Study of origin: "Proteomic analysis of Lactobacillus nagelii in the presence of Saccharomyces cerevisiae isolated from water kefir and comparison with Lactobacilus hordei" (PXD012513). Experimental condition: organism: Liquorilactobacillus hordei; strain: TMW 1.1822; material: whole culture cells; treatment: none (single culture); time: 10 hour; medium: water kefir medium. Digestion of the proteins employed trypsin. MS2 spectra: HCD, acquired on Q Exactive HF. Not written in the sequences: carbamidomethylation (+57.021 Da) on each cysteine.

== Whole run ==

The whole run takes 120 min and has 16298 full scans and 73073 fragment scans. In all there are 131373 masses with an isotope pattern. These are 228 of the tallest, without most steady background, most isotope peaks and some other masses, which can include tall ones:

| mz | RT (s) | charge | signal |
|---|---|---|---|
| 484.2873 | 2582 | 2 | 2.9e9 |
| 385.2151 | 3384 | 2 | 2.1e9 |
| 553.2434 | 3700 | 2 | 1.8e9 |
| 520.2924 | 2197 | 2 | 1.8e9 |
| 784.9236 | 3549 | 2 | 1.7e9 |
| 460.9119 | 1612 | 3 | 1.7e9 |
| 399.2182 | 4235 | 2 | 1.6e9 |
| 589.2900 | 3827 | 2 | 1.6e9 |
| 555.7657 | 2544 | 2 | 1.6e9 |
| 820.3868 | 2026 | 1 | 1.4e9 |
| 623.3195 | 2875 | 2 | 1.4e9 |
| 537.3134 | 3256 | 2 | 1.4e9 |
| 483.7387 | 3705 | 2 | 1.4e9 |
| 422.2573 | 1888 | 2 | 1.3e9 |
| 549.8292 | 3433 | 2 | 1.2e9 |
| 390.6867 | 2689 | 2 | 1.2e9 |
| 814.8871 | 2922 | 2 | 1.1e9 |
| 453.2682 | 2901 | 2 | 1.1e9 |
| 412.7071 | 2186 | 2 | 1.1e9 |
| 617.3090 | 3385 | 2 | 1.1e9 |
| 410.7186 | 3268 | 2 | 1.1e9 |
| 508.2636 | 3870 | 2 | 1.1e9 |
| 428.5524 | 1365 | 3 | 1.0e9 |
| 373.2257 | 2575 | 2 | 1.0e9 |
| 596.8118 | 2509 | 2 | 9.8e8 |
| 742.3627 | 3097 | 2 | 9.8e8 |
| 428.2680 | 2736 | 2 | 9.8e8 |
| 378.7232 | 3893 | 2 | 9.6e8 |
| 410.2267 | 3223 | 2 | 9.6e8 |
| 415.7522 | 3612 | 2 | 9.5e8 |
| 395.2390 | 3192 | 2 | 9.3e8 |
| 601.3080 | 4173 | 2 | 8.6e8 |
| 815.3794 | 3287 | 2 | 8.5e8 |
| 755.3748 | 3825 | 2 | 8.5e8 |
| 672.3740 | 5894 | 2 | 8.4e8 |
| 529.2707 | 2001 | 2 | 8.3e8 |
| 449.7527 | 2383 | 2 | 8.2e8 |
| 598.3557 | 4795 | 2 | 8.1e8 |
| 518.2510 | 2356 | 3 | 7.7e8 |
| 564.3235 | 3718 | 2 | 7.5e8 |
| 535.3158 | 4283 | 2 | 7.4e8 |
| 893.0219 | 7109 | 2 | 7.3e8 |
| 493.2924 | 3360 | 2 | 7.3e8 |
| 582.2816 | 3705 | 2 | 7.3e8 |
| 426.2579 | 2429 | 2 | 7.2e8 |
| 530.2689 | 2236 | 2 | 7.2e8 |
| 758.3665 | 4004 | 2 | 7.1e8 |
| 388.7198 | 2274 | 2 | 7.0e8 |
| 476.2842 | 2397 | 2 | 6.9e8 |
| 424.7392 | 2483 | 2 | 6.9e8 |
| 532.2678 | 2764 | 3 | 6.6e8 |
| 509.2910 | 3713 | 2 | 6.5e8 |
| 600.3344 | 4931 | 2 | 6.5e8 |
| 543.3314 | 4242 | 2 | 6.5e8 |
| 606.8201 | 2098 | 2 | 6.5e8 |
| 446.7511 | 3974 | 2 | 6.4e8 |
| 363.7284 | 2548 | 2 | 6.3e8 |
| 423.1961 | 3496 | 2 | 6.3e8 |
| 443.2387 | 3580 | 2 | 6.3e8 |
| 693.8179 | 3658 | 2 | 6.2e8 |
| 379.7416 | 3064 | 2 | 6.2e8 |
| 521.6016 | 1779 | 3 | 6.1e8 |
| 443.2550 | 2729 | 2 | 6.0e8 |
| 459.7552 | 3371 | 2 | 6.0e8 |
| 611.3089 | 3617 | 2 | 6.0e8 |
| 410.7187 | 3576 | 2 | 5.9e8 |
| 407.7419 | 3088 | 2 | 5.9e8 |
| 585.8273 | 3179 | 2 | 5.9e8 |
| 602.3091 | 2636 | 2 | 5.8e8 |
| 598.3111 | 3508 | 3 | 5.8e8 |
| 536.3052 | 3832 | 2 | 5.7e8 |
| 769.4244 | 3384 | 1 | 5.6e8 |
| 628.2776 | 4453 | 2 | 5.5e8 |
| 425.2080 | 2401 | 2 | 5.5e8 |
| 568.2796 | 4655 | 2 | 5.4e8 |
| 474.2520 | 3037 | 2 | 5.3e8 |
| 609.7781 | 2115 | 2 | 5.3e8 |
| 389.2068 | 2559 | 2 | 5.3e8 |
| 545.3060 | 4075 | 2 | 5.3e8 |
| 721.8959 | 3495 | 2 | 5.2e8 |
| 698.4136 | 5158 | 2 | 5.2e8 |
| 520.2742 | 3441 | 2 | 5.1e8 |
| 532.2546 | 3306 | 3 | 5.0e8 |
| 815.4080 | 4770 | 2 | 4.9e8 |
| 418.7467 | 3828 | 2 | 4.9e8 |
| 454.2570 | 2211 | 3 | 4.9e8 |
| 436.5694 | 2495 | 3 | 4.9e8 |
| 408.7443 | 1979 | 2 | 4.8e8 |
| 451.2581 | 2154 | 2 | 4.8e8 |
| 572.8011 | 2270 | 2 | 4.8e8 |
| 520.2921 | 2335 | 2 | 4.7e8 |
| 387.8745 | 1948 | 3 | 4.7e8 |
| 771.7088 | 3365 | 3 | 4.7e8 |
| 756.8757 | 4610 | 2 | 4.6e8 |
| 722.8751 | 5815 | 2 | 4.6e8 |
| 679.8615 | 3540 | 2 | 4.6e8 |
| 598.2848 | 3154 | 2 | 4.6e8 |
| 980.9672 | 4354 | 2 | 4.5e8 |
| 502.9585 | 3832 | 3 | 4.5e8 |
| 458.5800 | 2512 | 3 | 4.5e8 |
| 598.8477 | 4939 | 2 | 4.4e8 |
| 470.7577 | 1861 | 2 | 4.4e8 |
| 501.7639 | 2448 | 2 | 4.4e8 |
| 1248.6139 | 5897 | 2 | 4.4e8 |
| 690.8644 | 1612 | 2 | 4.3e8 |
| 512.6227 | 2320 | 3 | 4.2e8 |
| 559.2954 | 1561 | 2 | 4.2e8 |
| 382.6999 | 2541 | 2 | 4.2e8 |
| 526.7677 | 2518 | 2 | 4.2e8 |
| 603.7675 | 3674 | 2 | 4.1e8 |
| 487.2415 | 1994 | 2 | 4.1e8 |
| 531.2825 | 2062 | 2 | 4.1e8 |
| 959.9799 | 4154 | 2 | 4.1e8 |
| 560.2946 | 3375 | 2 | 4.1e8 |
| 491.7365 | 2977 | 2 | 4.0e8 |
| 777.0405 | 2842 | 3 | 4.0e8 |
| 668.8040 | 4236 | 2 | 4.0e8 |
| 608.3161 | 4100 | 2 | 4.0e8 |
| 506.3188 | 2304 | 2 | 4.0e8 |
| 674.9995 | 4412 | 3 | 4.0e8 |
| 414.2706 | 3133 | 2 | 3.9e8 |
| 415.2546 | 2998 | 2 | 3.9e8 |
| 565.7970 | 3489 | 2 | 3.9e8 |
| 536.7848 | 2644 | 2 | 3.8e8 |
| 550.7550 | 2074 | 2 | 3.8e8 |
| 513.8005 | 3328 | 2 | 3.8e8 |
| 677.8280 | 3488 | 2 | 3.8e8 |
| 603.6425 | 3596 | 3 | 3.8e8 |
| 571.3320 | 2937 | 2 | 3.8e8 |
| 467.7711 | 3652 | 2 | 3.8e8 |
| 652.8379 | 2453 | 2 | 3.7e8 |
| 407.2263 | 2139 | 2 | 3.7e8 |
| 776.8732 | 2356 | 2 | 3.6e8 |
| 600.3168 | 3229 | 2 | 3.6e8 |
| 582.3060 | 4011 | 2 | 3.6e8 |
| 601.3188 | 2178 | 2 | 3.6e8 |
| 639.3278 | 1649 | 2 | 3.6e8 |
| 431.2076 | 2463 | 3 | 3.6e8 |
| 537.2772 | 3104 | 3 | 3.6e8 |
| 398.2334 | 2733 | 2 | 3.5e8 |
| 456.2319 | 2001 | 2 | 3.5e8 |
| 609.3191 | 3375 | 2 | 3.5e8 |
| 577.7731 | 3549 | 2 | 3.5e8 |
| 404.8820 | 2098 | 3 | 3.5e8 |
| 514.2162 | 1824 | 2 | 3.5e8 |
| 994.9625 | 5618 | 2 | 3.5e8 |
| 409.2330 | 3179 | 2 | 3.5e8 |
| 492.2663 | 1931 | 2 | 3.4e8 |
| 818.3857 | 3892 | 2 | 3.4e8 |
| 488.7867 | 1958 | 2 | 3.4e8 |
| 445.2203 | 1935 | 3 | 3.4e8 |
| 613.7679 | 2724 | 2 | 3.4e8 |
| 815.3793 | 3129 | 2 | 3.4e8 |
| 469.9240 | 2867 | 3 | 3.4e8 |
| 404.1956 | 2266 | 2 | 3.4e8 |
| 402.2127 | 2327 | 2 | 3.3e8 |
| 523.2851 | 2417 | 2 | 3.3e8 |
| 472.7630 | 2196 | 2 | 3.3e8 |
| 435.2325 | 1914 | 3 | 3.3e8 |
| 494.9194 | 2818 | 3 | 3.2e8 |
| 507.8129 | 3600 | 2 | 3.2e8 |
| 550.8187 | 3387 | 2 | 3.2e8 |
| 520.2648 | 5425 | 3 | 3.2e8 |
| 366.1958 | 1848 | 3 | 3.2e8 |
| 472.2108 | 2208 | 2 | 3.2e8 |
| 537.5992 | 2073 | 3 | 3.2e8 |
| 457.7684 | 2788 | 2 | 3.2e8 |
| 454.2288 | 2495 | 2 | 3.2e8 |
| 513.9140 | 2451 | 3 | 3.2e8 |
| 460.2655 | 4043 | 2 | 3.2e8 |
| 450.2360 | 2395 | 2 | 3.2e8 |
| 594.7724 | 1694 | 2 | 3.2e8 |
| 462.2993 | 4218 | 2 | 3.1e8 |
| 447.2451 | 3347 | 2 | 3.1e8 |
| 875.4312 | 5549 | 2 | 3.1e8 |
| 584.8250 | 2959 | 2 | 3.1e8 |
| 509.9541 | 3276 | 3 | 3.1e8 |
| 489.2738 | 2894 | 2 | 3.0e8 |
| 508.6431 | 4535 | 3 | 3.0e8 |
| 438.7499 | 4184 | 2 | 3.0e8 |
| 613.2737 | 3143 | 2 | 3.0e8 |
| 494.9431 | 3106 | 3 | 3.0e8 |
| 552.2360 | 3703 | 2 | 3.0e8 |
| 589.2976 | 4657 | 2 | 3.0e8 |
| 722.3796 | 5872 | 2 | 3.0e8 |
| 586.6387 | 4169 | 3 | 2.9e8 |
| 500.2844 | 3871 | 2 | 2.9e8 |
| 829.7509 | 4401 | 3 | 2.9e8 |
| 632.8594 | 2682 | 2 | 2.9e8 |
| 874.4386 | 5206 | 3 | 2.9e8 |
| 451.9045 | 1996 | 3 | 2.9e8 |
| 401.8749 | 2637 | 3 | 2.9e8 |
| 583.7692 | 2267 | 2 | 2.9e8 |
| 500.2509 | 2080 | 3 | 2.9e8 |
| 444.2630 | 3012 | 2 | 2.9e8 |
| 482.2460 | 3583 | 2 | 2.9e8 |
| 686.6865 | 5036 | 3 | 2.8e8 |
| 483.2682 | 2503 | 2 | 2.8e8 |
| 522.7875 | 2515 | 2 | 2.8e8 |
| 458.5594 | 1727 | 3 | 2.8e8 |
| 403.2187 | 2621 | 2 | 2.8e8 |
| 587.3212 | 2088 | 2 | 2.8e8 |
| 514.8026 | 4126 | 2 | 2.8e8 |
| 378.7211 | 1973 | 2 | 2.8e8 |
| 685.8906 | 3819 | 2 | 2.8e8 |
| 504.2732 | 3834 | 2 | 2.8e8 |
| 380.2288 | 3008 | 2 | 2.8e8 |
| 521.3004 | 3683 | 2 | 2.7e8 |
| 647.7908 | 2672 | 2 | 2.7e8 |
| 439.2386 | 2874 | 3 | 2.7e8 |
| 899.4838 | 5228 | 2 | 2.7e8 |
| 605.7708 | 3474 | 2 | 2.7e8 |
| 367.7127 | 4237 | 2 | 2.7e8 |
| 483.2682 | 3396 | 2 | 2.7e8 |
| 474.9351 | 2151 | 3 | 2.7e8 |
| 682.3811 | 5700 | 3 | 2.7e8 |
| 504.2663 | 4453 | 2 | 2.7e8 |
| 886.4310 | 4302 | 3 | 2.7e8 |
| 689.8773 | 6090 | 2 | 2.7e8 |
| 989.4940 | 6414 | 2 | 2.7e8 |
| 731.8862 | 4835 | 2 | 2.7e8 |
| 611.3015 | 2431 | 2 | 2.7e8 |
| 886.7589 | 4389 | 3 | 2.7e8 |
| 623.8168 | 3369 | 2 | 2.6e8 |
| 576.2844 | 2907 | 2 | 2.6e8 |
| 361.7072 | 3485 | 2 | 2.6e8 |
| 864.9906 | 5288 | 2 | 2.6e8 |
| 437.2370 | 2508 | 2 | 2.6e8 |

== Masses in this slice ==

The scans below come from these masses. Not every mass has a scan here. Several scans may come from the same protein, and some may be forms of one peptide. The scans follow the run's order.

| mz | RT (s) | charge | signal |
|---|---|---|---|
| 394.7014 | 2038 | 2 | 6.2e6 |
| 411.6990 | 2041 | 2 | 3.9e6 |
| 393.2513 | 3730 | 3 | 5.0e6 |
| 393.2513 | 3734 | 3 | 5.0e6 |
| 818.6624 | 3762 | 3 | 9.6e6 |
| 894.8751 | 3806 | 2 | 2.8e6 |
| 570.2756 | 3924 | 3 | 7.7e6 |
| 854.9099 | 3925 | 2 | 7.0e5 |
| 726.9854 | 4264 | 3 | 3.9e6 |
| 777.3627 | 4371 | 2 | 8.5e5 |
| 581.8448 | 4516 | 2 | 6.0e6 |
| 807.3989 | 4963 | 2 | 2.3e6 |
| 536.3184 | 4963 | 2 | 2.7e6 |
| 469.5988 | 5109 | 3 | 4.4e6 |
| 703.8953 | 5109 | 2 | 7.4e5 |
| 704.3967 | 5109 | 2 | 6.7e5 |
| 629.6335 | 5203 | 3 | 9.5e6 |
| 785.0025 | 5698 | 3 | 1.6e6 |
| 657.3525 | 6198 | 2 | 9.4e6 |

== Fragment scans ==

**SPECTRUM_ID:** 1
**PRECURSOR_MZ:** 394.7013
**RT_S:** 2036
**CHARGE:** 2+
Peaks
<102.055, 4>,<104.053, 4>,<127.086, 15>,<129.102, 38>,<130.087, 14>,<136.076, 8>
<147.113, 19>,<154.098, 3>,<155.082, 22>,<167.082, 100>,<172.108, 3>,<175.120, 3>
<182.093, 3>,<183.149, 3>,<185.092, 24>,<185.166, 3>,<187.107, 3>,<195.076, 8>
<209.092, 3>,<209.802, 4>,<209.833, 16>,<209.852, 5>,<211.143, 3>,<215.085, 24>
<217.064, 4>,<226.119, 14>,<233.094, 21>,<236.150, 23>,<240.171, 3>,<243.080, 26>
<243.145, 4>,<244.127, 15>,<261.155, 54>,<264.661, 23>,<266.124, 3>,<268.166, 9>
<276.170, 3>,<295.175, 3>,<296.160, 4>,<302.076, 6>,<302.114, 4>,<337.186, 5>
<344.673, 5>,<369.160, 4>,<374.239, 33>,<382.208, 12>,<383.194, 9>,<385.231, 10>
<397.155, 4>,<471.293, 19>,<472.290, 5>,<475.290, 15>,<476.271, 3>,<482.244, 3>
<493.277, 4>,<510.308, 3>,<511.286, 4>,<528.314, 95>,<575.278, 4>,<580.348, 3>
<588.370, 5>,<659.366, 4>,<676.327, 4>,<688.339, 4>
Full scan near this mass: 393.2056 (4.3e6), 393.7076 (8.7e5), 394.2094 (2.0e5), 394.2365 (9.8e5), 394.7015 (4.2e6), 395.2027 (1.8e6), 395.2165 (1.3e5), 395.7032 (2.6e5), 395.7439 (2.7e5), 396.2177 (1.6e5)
What each peak is: 147.113 [y1]; 261.155 [y2]; 374.239 [y3]; 471.293 [y4]; 236.150 [y4++]; 528.314 [y5]; 264.661 [y5++]; 129.102 [y1-H2O]; 130.087 [y1-NH3]; 243.145 [y2-H2O]; 244.127 [y2-NH3]; 511.286 [y5-NH3]; 243.080 [b2-H2O]; 397.155 [b4-H2O]; 102.055 [a1]; 233.094 [a2]; 127.086 [internal-GP-CO]; 155.082 [internal-GP]; 183.149 [internal-PL-CO]; 211.143 [internal-PL]; 268.166 [internal-GPL]; 382.208 [internal-GPLN]; 104.053 [immonium M]
Rank 1: EMGPLNK, 99%

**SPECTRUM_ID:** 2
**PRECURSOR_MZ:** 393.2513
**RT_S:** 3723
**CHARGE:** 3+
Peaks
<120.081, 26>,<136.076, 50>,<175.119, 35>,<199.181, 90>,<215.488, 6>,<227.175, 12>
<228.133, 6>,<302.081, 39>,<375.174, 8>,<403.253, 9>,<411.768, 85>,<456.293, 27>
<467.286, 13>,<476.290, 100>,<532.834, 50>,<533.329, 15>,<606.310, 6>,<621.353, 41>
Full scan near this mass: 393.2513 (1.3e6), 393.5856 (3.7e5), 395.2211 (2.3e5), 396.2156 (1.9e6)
What each peak is: 175.119 [y1]; 456.293 [y4]; 411.768 [y7++]; 476.290 [y8++]; 532.834 [y9++]; 227.175 [b2]; 403.253 [y7-NH3++]; 467.286 [y8-H2O++]; 199.181 [a2]
Rank 1: LIEPLRPIAR, 99%

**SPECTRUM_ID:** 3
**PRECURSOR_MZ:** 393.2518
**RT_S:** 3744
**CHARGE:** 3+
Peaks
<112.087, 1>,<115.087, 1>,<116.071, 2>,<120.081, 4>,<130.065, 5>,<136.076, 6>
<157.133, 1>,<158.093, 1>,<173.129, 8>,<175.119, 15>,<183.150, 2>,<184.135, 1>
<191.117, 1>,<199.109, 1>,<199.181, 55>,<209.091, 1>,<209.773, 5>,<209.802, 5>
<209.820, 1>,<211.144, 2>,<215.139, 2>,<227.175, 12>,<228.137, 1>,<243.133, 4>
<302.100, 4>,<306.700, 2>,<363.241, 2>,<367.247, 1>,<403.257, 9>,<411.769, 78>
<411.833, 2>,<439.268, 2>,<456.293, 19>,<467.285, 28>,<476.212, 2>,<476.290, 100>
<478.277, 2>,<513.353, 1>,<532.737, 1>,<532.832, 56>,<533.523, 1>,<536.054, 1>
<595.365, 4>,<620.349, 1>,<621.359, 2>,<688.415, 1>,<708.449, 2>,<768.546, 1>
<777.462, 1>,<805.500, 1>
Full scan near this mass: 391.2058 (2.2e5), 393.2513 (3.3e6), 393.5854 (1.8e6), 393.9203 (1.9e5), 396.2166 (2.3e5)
The same precursor as scan 2 and at about the same time. Recurring here: that scan's b2, y1, y4, y7++, y8++ and y9++.
What each peak is: 175.119 [y1]; 456.293 [y4]; 306.700 [y5++]; 363.241 [y6++]; 411.769 [y7++]; 476.290 [y8++]; 532.832 [y9++]; 227.175 [b2]; 158.093 [y1-NH3]; 439.268 [y4-NH3]; 595.365 [y5-NH3]; 708.449 [y6-NH3]; 805.500 [y7-NH3]; 403.257 [y7-NH3++]; 467.285 [y8-H2O++]; 199.181 [a2]; 183.150 [internal-PL-CO]; 211.144 [internal-PL]; 215.139 [internal-IE-CO]; 243.133 [internal-IE]; 367.247 [internal-PLR]; 112.087 [immonium R-NH3]
Rank 1: LIEPLRPIAR, 99%

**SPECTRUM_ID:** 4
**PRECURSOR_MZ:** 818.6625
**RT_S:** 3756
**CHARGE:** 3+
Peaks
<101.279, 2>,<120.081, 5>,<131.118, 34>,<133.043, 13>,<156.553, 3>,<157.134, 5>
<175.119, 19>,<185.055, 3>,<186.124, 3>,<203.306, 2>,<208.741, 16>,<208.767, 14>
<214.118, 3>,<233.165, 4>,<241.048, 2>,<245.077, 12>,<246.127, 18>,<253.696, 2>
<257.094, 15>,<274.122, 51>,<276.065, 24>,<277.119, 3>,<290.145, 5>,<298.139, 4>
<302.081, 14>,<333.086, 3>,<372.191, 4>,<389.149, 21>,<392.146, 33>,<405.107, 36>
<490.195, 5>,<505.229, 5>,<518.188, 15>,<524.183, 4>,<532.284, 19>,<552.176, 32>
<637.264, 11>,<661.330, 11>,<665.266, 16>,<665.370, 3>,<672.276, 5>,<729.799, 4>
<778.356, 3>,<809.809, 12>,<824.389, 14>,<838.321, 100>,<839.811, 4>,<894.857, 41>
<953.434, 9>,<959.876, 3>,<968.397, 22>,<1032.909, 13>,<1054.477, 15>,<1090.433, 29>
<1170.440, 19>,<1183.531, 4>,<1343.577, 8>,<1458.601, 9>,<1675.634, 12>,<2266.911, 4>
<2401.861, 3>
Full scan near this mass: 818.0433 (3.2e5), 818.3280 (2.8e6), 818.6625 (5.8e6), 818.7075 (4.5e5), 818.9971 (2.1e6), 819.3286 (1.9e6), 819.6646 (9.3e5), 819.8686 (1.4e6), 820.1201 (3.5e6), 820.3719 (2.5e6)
What each peak is: 175.119 [y1]; 290.145 [y2]; 532.284 [y4]; 661.330 [y5]; 824.389 [y6]; 953.434 [y7]; 1054.477 [y8]; 1183.531 [y9]; 1343.577 [y10]; 672.276 [y10++]; 1458.601 [y11]; 729.799 [y11++]; 809.809 [y12++]; 1675.634 [y13]; 838.321 [y13++]; 894.857 [y14++]; 968.397 [y15++]; 1032.909 [y16++]; 1090.433 [y17++]; 1170.440 [y18++]; 274.122 [b2]; 389.149 [b3]; 518.188 [b4]; 665.266 [b5]; 778.356 [b6]; 959.876 [y15-NH3++]; 246.127 [a2]; 490.195 [a4]; 637.264 [a5]; 245.077 [internal-DE]; 276.065 [internal-CD]; 277.119 [internal-EF]; 333.086 [internal-GCD]; 392.146 [internal-DEF]; 405.107 [internal-CDE]; 505.229 [internal-DEFI]; 552.176 [internal-CDEF]; 120.081 [immonium F]; 133.043 [immonium C(cam)]
Rank 1: ICDEFIGCDCETEYENKDR selected as M+1, 99%

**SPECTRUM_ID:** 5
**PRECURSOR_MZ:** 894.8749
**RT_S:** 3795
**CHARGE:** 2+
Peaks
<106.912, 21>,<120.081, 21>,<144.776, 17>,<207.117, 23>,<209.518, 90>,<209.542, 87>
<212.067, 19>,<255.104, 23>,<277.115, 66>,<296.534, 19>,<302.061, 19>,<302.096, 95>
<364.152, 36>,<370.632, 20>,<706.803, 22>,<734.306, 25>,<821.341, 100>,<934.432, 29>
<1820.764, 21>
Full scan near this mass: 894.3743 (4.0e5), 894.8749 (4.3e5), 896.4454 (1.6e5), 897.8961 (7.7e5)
What each peak is: 734.306 [y6]; 821.341 [y7]; 934.432 [y8]; 277.115 [b2]; 364.152 [b3]; 120.081 [immonium F]
Rank 1: FESMTEELSSDNNER selected as M+1, 90%

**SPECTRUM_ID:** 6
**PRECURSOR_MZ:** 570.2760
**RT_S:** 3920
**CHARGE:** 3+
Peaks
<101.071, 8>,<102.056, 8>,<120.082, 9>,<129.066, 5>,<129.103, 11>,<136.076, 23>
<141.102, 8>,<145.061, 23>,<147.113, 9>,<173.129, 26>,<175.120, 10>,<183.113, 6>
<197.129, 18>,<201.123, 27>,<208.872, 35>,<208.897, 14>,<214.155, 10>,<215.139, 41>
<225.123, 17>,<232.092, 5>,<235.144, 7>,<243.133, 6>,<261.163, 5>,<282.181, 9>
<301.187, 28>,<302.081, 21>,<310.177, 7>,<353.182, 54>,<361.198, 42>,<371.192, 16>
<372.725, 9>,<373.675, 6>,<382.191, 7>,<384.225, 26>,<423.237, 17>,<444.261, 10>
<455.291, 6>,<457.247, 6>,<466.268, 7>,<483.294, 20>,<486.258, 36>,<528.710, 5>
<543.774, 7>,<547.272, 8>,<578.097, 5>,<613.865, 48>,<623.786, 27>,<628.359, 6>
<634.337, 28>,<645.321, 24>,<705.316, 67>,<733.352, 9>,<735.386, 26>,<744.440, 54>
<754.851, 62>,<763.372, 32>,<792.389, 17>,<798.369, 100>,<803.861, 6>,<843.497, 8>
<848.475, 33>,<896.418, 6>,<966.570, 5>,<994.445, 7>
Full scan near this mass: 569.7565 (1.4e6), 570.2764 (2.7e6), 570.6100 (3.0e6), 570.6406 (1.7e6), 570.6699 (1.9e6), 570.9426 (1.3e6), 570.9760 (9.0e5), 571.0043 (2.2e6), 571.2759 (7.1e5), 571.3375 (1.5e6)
What each peak is: 175.120 [y1]; 486.258 [y7++]; 543.774 [y8++]; 623.786 [y9++]; 705.316 [y10++]; 754.851 [y11++]; 798.369 [y12++]; 201.123 [b2]; 628.359 [y5-NH3]; 183.113 [b2-H2O]; 282.181 [b3-H2O]; 173.129 [a2]; 136.076 [immonium Y]
Rank 1: ISVYCDYYSINRR, 99%
Apparently also in the isolation window: HIATPNEVLTSGETIK (3+, m/z 570.64): 147.113 [y1]; 423.237 [b4]; 634.337 [y6]; 735.386 [y7]; 763.372 [b7]; 848.475 [y8]

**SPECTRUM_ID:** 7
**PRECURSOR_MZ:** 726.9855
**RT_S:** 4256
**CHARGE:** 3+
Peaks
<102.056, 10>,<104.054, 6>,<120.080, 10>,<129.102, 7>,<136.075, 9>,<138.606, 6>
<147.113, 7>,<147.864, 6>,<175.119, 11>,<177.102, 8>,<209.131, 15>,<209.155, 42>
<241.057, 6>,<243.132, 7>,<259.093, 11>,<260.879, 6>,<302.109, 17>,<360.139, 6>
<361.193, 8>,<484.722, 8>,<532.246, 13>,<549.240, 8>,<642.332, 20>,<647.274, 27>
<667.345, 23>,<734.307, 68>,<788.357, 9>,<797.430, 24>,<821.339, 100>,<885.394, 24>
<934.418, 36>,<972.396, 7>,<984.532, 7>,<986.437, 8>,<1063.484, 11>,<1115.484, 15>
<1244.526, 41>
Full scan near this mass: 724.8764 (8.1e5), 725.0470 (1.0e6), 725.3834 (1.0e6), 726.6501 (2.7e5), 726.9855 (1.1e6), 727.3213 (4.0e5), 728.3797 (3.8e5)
What each peak is: 175.119 [y1]; 532.246 [y4]; 647.274 [y5]; 734.307 [y6]; 821.339 [y7]; 934.418 [y8]; 885.394 [b7]; 986.437 [b8]; 1115.484 [b9]; 1244.526 [b10]; 484.722 [b8-H2O++]; 549.240 [b9-H2O++]; 243.132 [internal-EL]; 259.093 [internal-EE]; 360.139 [internal-TEE]; 102.056 [immonium E]; 104.054 [immonium M]; 120.080 [immonium F]; 136.075 [immonium Y]
Rank 1: AYRFESMTEELSSDNNER selected as M+1, 99%

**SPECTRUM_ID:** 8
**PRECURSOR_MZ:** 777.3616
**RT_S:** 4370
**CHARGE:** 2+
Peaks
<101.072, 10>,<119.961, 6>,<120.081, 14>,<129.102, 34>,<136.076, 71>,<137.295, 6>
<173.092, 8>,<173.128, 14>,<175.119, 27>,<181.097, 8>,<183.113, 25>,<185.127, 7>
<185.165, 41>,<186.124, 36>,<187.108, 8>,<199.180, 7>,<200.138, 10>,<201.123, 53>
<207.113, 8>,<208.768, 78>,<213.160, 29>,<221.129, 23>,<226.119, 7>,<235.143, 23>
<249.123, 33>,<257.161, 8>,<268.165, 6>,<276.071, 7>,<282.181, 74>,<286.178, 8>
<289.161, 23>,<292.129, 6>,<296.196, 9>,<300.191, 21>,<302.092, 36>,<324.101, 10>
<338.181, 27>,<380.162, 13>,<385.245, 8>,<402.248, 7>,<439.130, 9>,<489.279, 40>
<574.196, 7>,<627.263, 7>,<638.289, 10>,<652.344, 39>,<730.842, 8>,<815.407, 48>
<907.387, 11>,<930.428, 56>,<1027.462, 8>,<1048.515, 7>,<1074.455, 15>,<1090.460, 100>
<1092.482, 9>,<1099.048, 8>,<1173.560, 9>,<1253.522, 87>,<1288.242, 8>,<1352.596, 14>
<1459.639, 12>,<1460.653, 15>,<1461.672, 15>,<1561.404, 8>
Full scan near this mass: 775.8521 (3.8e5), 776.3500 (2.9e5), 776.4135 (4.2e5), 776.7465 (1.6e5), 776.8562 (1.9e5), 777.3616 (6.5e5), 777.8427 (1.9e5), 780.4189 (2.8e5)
What each peak is: 175.119 [y1]; 289.161 [y2]; 402.248 [y3]; 489.279 [y4]; 652.344 [y5]; 815.407 [y6]; 930.428 [y7]; 1090.460 [y8]; 1253.522 [y9]; 627.263 [y9++]; 1352.596 [y10]; 201.123 [b2]; 300.191 [b3]; 183.113 [b2-H2O]; 282.181 [b3-H2O]; 173.128 [a2]; 187.108 [internal-SV]; 324.101 [internal-YC]; 439.130 [internal-YCD]; 136.076 [immonium Y]
Rank 1: ISVYCDYYSINR selected as M+1, 99%

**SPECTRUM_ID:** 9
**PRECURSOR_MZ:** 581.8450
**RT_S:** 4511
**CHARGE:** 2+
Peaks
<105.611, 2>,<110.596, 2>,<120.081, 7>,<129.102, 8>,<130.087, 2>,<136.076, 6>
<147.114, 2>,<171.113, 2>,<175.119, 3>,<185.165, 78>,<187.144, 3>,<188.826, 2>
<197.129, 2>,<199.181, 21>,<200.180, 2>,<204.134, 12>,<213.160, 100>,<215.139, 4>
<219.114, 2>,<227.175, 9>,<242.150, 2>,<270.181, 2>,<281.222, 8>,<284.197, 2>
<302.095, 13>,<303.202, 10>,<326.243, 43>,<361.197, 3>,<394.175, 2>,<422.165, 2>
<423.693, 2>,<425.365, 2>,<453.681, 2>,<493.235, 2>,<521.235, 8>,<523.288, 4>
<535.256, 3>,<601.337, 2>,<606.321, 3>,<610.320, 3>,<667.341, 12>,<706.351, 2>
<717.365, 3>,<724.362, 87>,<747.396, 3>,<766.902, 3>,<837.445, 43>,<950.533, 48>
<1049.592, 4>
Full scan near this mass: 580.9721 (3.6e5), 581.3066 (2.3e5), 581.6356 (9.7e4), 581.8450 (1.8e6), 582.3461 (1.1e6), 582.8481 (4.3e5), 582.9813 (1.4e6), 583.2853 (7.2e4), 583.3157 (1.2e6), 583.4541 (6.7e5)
What each peak is: 147.114 [y1]; 204.134 [y2]; 303.202 [y3]; 523.288 [y5]; 610.320 [y6]; 667.341 [y7]; 724.362 [y8]; 837.445 [y9]; 950.533 [y10]; 1049.592 [y11]; 213.160 [b2]; 326.243 [b3]; 129.102 [y1-H2O]; 130.087 [y1-NH3]; 706.351 [y8-H2O]; 185.165 [a2]; 171.113 [internal-LG]; 199.181 [internal-LL-CO]; 227.175 [internal-LL]; 284.197 [internal-LLG]; 136.076 [immonium Y]
Rank 1: IVLLGGSGYVGK, 99%

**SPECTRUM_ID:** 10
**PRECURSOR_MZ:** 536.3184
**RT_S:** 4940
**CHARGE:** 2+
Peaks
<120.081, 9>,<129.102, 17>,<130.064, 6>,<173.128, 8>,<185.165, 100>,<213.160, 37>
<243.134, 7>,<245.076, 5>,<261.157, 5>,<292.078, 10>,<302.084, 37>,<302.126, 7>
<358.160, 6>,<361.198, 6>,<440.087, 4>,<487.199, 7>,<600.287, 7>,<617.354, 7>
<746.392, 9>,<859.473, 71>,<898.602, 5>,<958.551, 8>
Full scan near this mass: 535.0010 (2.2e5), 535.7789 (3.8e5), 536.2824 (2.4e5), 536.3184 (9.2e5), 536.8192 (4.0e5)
What each peak is: 617.354 [y5]; 746.392 [y6]; 859.473 [y7]; 958.551 [y8]; 213.160 [b2]; 129.102 [y1-H2O]; 185.165 [a2]; 243.134 [internal-LE]; 245.076 [internal-ED]; 358.160 [internal-LED]
Rank 1: LVLEDELIK, 99%

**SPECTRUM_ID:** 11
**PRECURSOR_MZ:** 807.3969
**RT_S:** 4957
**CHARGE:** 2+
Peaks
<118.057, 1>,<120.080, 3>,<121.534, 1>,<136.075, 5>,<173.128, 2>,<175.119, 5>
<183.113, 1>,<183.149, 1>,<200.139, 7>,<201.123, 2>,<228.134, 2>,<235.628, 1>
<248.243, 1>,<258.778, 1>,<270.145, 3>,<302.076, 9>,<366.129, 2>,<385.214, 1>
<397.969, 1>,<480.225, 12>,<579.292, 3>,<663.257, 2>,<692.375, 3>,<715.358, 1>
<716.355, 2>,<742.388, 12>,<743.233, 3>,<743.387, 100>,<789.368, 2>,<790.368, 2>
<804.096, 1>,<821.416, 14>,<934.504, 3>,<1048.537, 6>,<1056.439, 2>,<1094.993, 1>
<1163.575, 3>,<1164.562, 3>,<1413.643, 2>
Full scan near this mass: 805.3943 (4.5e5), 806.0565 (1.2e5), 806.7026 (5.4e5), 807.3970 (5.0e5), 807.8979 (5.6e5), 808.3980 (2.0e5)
What each peak is: 175.119 [y1]; 480.225 [y4]; 579.292 [y5]; 692.375 [y6]; 821.416 [y7]; 934.504 [y8]; 1048.537 [y9]; 1163.575 [y10]; 1413.643 [y12]; 201.123 [b2]; 183.113 [b2-H2O]; 270.145 [b3-H2O]; 663.257 [b6-NH3]; 173.128 [a2]; 366.129 [internal-SYD]; 136.075 [immonium Y]
Rank 1: LSSYDNIELVSMSR, 99%

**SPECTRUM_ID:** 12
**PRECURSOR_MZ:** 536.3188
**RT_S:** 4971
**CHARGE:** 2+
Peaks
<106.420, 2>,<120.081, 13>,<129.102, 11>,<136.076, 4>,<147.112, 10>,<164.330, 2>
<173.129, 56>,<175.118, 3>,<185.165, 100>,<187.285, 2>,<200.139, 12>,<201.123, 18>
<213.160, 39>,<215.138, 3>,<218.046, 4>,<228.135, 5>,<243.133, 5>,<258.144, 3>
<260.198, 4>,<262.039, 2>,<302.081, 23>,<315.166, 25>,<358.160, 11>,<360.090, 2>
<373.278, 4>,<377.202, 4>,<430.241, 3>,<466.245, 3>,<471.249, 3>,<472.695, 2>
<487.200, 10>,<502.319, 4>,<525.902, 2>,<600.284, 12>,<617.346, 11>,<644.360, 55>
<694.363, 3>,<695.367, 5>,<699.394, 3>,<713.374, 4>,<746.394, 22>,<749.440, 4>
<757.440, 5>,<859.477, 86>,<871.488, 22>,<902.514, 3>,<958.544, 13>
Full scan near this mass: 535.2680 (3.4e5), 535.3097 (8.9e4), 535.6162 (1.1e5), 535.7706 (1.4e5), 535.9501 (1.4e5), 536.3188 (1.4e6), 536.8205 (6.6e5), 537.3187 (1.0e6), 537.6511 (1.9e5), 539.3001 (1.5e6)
Same precursor as scan 10. The peaks in common include scan 10's b2, y5, y6, y7 and y8.
What each peak is: 147.112 [y1]; 260.198 [y2]; 373.278 [y3]; 502.319 [y4]; 617.346 [y5]; 746.394 [y6]; 859.477 [y7]; 430.241 [y7++]; 958.544 [y8]; 213.160 [b2]; 129.102 [y1-H2O]; 185.165 [a2]; 215.138 [internal-LE-CO]; 243.133 [internal-LE]; 358.160 [internal-LED]; 487.200 [internal-LEDE]
Rank 1: LVLEDELIK, 99%

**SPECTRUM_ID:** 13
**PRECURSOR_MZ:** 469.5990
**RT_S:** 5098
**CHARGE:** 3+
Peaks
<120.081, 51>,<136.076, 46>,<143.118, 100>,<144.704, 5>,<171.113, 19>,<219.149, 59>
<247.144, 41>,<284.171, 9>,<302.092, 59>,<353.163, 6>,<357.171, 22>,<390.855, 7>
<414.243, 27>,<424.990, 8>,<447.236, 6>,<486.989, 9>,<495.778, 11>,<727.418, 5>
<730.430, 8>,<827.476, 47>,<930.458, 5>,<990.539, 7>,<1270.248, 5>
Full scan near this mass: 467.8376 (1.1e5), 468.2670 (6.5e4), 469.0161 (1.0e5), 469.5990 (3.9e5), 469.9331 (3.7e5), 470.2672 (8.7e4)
What each peak is: 284.171 [y2]; 447.236 [y3]; 730.430 [y6]; 827.476 [y7]; 414.243 [y7++]; 990.539 [y8]; 495.778 [y8++]; 171.113 [b2]; 143.118 [a2]; 219.149 [internal-VF-CO]; 247.144 [internal-VF]; 120.081 [immonium F]; 136.076 [immonium Y]
Rank 1: AVFVYPGLIYHK, 99%

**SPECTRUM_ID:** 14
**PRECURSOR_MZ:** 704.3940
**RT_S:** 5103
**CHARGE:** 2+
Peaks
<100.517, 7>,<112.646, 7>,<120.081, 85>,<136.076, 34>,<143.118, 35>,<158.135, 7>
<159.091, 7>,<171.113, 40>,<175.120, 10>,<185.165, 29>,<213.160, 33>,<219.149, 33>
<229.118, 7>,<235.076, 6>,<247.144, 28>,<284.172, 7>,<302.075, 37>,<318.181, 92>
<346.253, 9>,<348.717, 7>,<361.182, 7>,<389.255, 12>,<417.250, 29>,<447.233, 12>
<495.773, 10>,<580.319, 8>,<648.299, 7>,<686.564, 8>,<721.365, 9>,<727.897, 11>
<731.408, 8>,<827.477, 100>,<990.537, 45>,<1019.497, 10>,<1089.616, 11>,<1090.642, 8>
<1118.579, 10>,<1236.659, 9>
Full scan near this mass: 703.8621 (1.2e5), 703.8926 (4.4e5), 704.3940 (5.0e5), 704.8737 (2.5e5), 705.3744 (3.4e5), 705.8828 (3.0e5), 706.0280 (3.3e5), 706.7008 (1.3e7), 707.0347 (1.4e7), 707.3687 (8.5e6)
What each peak is: 284.172 [y2]; 447.233 [y3]; 827.477 [y7]; 990.537 [y8]; 495.773 [y8++]; 1089.616 [y9]; 171.113 [b2]; 318.181 [b3]; 417.250 [b4]; 143.118 [a2]; 389.255 [a4]; 219.149 [internal-VF-CO]; 247.144 [internal-VF]; 120.081 [immonium F]; 136.076 [immonium Y]
Rank 1: AVFVYPGLIYHK selected as M+1, 99%

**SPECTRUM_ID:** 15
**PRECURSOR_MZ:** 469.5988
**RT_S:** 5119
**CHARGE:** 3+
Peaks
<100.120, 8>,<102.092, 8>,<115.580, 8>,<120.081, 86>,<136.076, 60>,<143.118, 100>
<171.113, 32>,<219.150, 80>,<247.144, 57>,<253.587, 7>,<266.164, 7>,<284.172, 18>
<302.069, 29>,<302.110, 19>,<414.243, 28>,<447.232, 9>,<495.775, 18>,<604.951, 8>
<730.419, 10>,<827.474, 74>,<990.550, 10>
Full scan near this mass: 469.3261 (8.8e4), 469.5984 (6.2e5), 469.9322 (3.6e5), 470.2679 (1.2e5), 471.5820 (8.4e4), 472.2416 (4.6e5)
The same precursor as scan 13 and at about the same time. Recurring here: scan 13's b2, y2, y3, y6, y7, y7++, y8 and y8++.
What each peak is: 284.172 [y2]; 447.232 [y3]; 730.419 [y6]; 827.474 [y7]; 414.243 [y7++]; 990.550 [y8]; 495.775 [y8++]; 171.113 [b2]; 266.164 [y2-H2O]; 143.118 [a2]; 219.150 [internal-VF-CO]; 247.144 [internal-VF]; 120.081 [immonium F]; 136.076 [immonium Y]
Rank 1: AVFVYPGLIYHK, 99%

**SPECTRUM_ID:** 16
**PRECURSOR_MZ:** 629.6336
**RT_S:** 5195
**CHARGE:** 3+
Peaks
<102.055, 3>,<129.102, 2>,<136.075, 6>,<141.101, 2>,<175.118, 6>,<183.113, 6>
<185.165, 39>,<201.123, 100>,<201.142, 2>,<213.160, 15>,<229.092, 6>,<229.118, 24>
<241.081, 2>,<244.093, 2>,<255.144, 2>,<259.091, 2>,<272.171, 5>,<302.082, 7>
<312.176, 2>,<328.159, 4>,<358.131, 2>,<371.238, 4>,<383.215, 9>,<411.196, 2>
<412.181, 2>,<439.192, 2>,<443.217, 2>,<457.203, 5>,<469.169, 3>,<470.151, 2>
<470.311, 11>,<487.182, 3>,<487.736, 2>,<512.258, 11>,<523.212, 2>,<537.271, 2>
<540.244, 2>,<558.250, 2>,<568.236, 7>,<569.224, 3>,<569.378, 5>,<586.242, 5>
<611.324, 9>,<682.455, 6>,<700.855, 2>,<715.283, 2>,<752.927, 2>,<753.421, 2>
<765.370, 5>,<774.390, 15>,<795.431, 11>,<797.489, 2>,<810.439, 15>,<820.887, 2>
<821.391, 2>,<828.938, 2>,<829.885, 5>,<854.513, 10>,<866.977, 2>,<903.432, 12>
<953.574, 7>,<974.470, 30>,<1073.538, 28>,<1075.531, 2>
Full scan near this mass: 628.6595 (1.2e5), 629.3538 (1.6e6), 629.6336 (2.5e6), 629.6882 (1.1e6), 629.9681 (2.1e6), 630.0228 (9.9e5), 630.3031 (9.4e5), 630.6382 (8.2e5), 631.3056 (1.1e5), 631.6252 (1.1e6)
What each peak is: 175.118 [y1]; 312.176 [y2]; 383.215 [y3]; 512.258 [y4]; 611.324 [y5]; 774.390 [y6]; 903.432 [y7]; 974.470 [y8]; 487.736 [y8++]; 1073.538 [y9]; 537.271 [y9++]; 700.855 [y12++]; 765.370 [y13++]; 829.885 [y14++]; 229.118 [b2]; 715.283 [b6]; 443.217 [y7-H2O++]; 820.887 [y14-H2O++]; 201.123 [a2]; 229.092 [internal-NN]; 241.081 [internal-EE-H2O]; 244.093 [internal-EN]; 259.091 [internal-EE]; 328.159 [internal-NNV]; 457.203 [internal-ENNV]; 102.055 [immonium E]; 136.075 [immonium Y]; 821.391 [y14-H2O++ iso1]
Rank 1: DLEENNVVAEYVEAHR, 99%

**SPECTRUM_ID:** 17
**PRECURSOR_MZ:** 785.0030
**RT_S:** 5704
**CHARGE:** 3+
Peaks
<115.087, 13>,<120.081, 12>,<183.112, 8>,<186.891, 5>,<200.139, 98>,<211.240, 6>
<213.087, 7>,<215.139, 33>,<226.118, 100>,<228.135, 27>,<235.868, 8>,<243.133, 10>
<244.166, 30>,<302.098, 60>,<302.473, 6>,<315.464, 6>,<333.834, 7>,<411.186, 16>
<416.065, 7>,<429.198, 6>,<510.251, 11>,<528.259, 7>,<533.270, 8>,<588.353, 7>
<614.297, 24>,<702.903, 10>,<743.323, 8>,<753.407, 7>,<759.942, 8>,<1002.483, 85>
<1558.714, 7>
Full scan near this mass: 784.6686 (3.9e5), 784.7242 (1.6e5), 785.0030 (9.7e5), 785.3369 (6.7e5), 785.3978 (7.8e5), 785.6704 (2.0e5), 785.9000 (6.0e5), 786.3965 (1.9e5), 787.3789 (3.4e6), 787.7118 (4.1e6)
What each peak is: none
Rank 1: not identified

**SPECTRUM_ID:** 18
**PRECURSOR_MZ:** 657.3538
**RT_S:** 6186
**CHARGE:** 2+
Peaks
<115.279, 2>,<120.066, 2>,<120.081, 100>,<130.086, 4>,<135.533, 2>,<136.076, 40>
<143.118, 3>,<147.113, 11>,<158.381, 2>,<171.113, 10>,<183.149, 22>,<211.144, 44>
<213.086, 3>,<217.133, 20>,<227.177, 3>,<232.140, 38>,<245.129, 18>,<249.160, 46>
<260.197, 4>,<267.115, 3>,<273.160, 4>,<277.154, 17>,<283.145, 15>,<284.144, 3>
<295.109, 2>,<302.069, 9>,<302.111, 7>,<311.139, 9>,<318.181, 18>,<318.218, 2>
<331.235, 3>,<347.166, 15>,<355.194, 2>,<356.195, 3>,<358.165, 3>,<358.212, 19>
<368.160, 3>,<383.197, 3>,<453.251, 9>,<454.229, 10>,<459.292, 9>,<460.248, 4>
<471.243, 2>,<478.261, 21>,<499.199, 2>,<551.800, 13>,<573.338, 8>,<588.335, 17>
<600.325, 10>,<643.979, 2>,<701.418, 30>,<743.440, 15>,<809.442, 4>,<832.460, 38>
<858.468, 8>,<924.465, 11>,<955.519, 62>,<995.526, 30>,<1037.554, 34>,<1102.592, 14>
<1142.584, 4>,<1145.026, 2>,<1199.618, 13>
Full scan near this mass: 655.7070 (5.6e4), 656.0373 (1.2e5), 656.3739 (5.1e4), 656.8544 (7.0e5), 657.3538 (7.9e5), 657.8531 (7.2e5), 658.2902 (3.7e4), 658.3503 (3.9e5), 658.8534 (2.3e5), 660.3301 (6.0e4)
What each peak is: 147.113 [y1]; 260.197 [y2]; 331.235 [y3]; 459.292 [y4]; 588.335 [y5]; 701.418 [y6]; 832.460 [y7]; 995.526 [y8]; 1142.584 [y9]; 1199.618 [y10]; 171.113 [b2]; 318.181 [b3]; 130.086 [y1-NH3]; 143.118 [a2]; 368.160 [internal-GFY]; 499.199 [internal-GFYM]; 120.081 [immonium F]; 136.076 [immonium Y]
Rank 1: LGFYMIEQAIK selected as M+1, 90%
Apparently also in the isolation window: YILDELISGYK (2+, m/z 657.35): 277.154 [b2]; 454.229 [y4]; 809.442 [y7]; 924.465 [y8]; 1037.554 [y9]

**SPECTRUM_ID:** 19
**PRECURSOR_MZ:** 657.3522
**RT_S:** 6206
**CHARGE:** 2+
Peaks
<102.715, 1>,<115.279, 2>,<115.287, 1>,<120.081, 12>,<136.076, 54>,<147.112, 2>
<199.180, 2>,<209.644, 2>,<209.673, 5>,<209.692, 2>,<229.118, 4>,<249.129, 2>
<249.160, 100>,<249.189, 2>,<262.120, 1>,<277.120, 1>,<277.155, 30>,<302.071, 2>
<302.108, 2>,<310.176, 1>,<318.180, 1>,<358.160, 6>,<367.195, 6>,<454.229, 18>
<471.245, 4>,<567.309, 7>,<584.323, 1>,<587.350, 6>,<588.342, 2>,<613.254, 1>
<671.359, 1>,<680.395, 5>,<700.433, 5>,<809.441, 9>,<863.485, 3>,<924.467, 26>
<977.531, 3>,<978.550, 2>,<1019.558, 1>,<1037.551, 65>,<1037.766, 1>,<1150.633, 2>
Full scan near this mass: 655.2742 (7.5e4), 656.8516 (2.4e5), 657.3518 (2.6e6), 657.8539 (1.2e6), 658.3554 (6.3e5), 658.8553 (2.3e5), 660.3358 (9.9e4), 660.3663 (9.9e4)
What each peak is: 147.112 [y1]; 310.176 [y2]; 367.195 [y3]; 454.229 [y4]; 567.309 [y5]; 680.395 [y6]; 809.441 [y7]; 924.467 [y8]; 1037.551 [y9]; 1150.633 [y10]; 277.155 [b2]; 249.160 [a2]; 229.118 [internal-LD]; 358.160 [internal-LDE]; 471.245 [internal-ILDE]; 136.076 [immonium Y]
Rank 1: YILDELISGYK, 99%

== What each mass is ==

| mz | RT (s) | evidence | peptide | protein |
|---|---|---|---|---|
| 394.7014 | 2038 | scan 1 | EMGPLNK | Uncharacterized protein (A0A3Q8C8S8) |
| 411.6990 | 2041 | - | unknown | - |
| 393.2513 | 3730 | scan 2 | LIEPLRPIAR | NADH dehydrogenase (A0A3S6QM65) |
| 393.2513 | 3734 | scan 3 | LIEPLRPIAR | NADH dehydrogenase (A0A3S6QM65) |
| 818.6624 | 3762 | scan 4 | ICDEFIGCDCETEYENKDR selected as M+1 | Uncharacterized protein (A0A3Q8C8S8) |
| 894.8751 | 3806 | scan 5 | FESMTEELSSDNNER selected as M+1 | Uncharacterized protein (A0A3Q8C8S8) |
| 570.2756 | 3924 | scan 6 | ISVYCDYYSINRR | Uncharacterized protein (A0A3Q8C8S8) |
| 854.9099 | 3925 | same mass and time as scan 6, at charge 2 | ISVYCDYYSINRR | Uncharacterized protein (A0A3Q8C8S8) |
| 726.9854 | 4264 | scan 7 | AYRFESMTEELSSDNNER selected as M+1 | Uncharacterized protein (A0A3Q8C8S8) |
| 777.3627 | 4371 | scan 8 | ISVYCDYYSINR selected as M+1 | Uncharacterized protein (A0A3Q8C8S8) |
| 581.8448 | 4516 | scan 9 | IVLLGGSGYVGK | NADH dehydrogenase (A0A3S6QM65) |
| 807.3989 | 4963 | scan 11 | LSSYDNIELVSMSR | NADH dehydrogenase (A0A3S6QM65) |
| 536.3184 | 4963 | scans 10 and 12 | LVLEDELIK | NADH dehydrogenase (A0A3S6QM65) |
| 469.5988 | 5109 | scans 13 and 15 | AVFVYPGLIYHK | NADH dehydrogenase (A0A3S6QM65) |
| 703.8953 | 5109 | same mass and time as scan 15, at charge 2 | AVFVYPGLIYHK | NADH dehydrogenase (A0A3S6QM65) |
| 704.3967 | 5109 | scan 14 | AVFVYPGLIYHK selected as M+1 | NADH dehydrogenase (A0A3S6QM65) |
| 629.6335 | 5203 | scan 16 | DLEENNVVAEYVEAHR | Uncharacterized protein (A0A3Q8C8S8) |
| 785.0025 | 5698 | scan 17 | unknown | - |
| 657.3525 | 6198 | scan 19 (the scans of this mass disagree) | YILDELISGYK | Uncharacterized protein (A0A3Q8C8S8) |

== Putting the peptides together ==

- Scans 1, 4, 5, 6, 7, 8, 16 and 19: 8 peptides of Uncharacterized protein (BSQ49_02550, A0A3Q8C8S8, Liquorilactobacillus hordei). These scans cover residues 2-66 and 68-86 of its 89 residues.
- Scans 2, 3, 9, 10, 11, 12, 13, 14 and 15: 5 peptides of NADH dehydrogenase (BSQ49_00900, A0A3S6QM65, Liquorilactobacillus hordei). These scans cover residues 3-14, 20-33, 129-137, 143-154 and 178-187 of its 213 residues.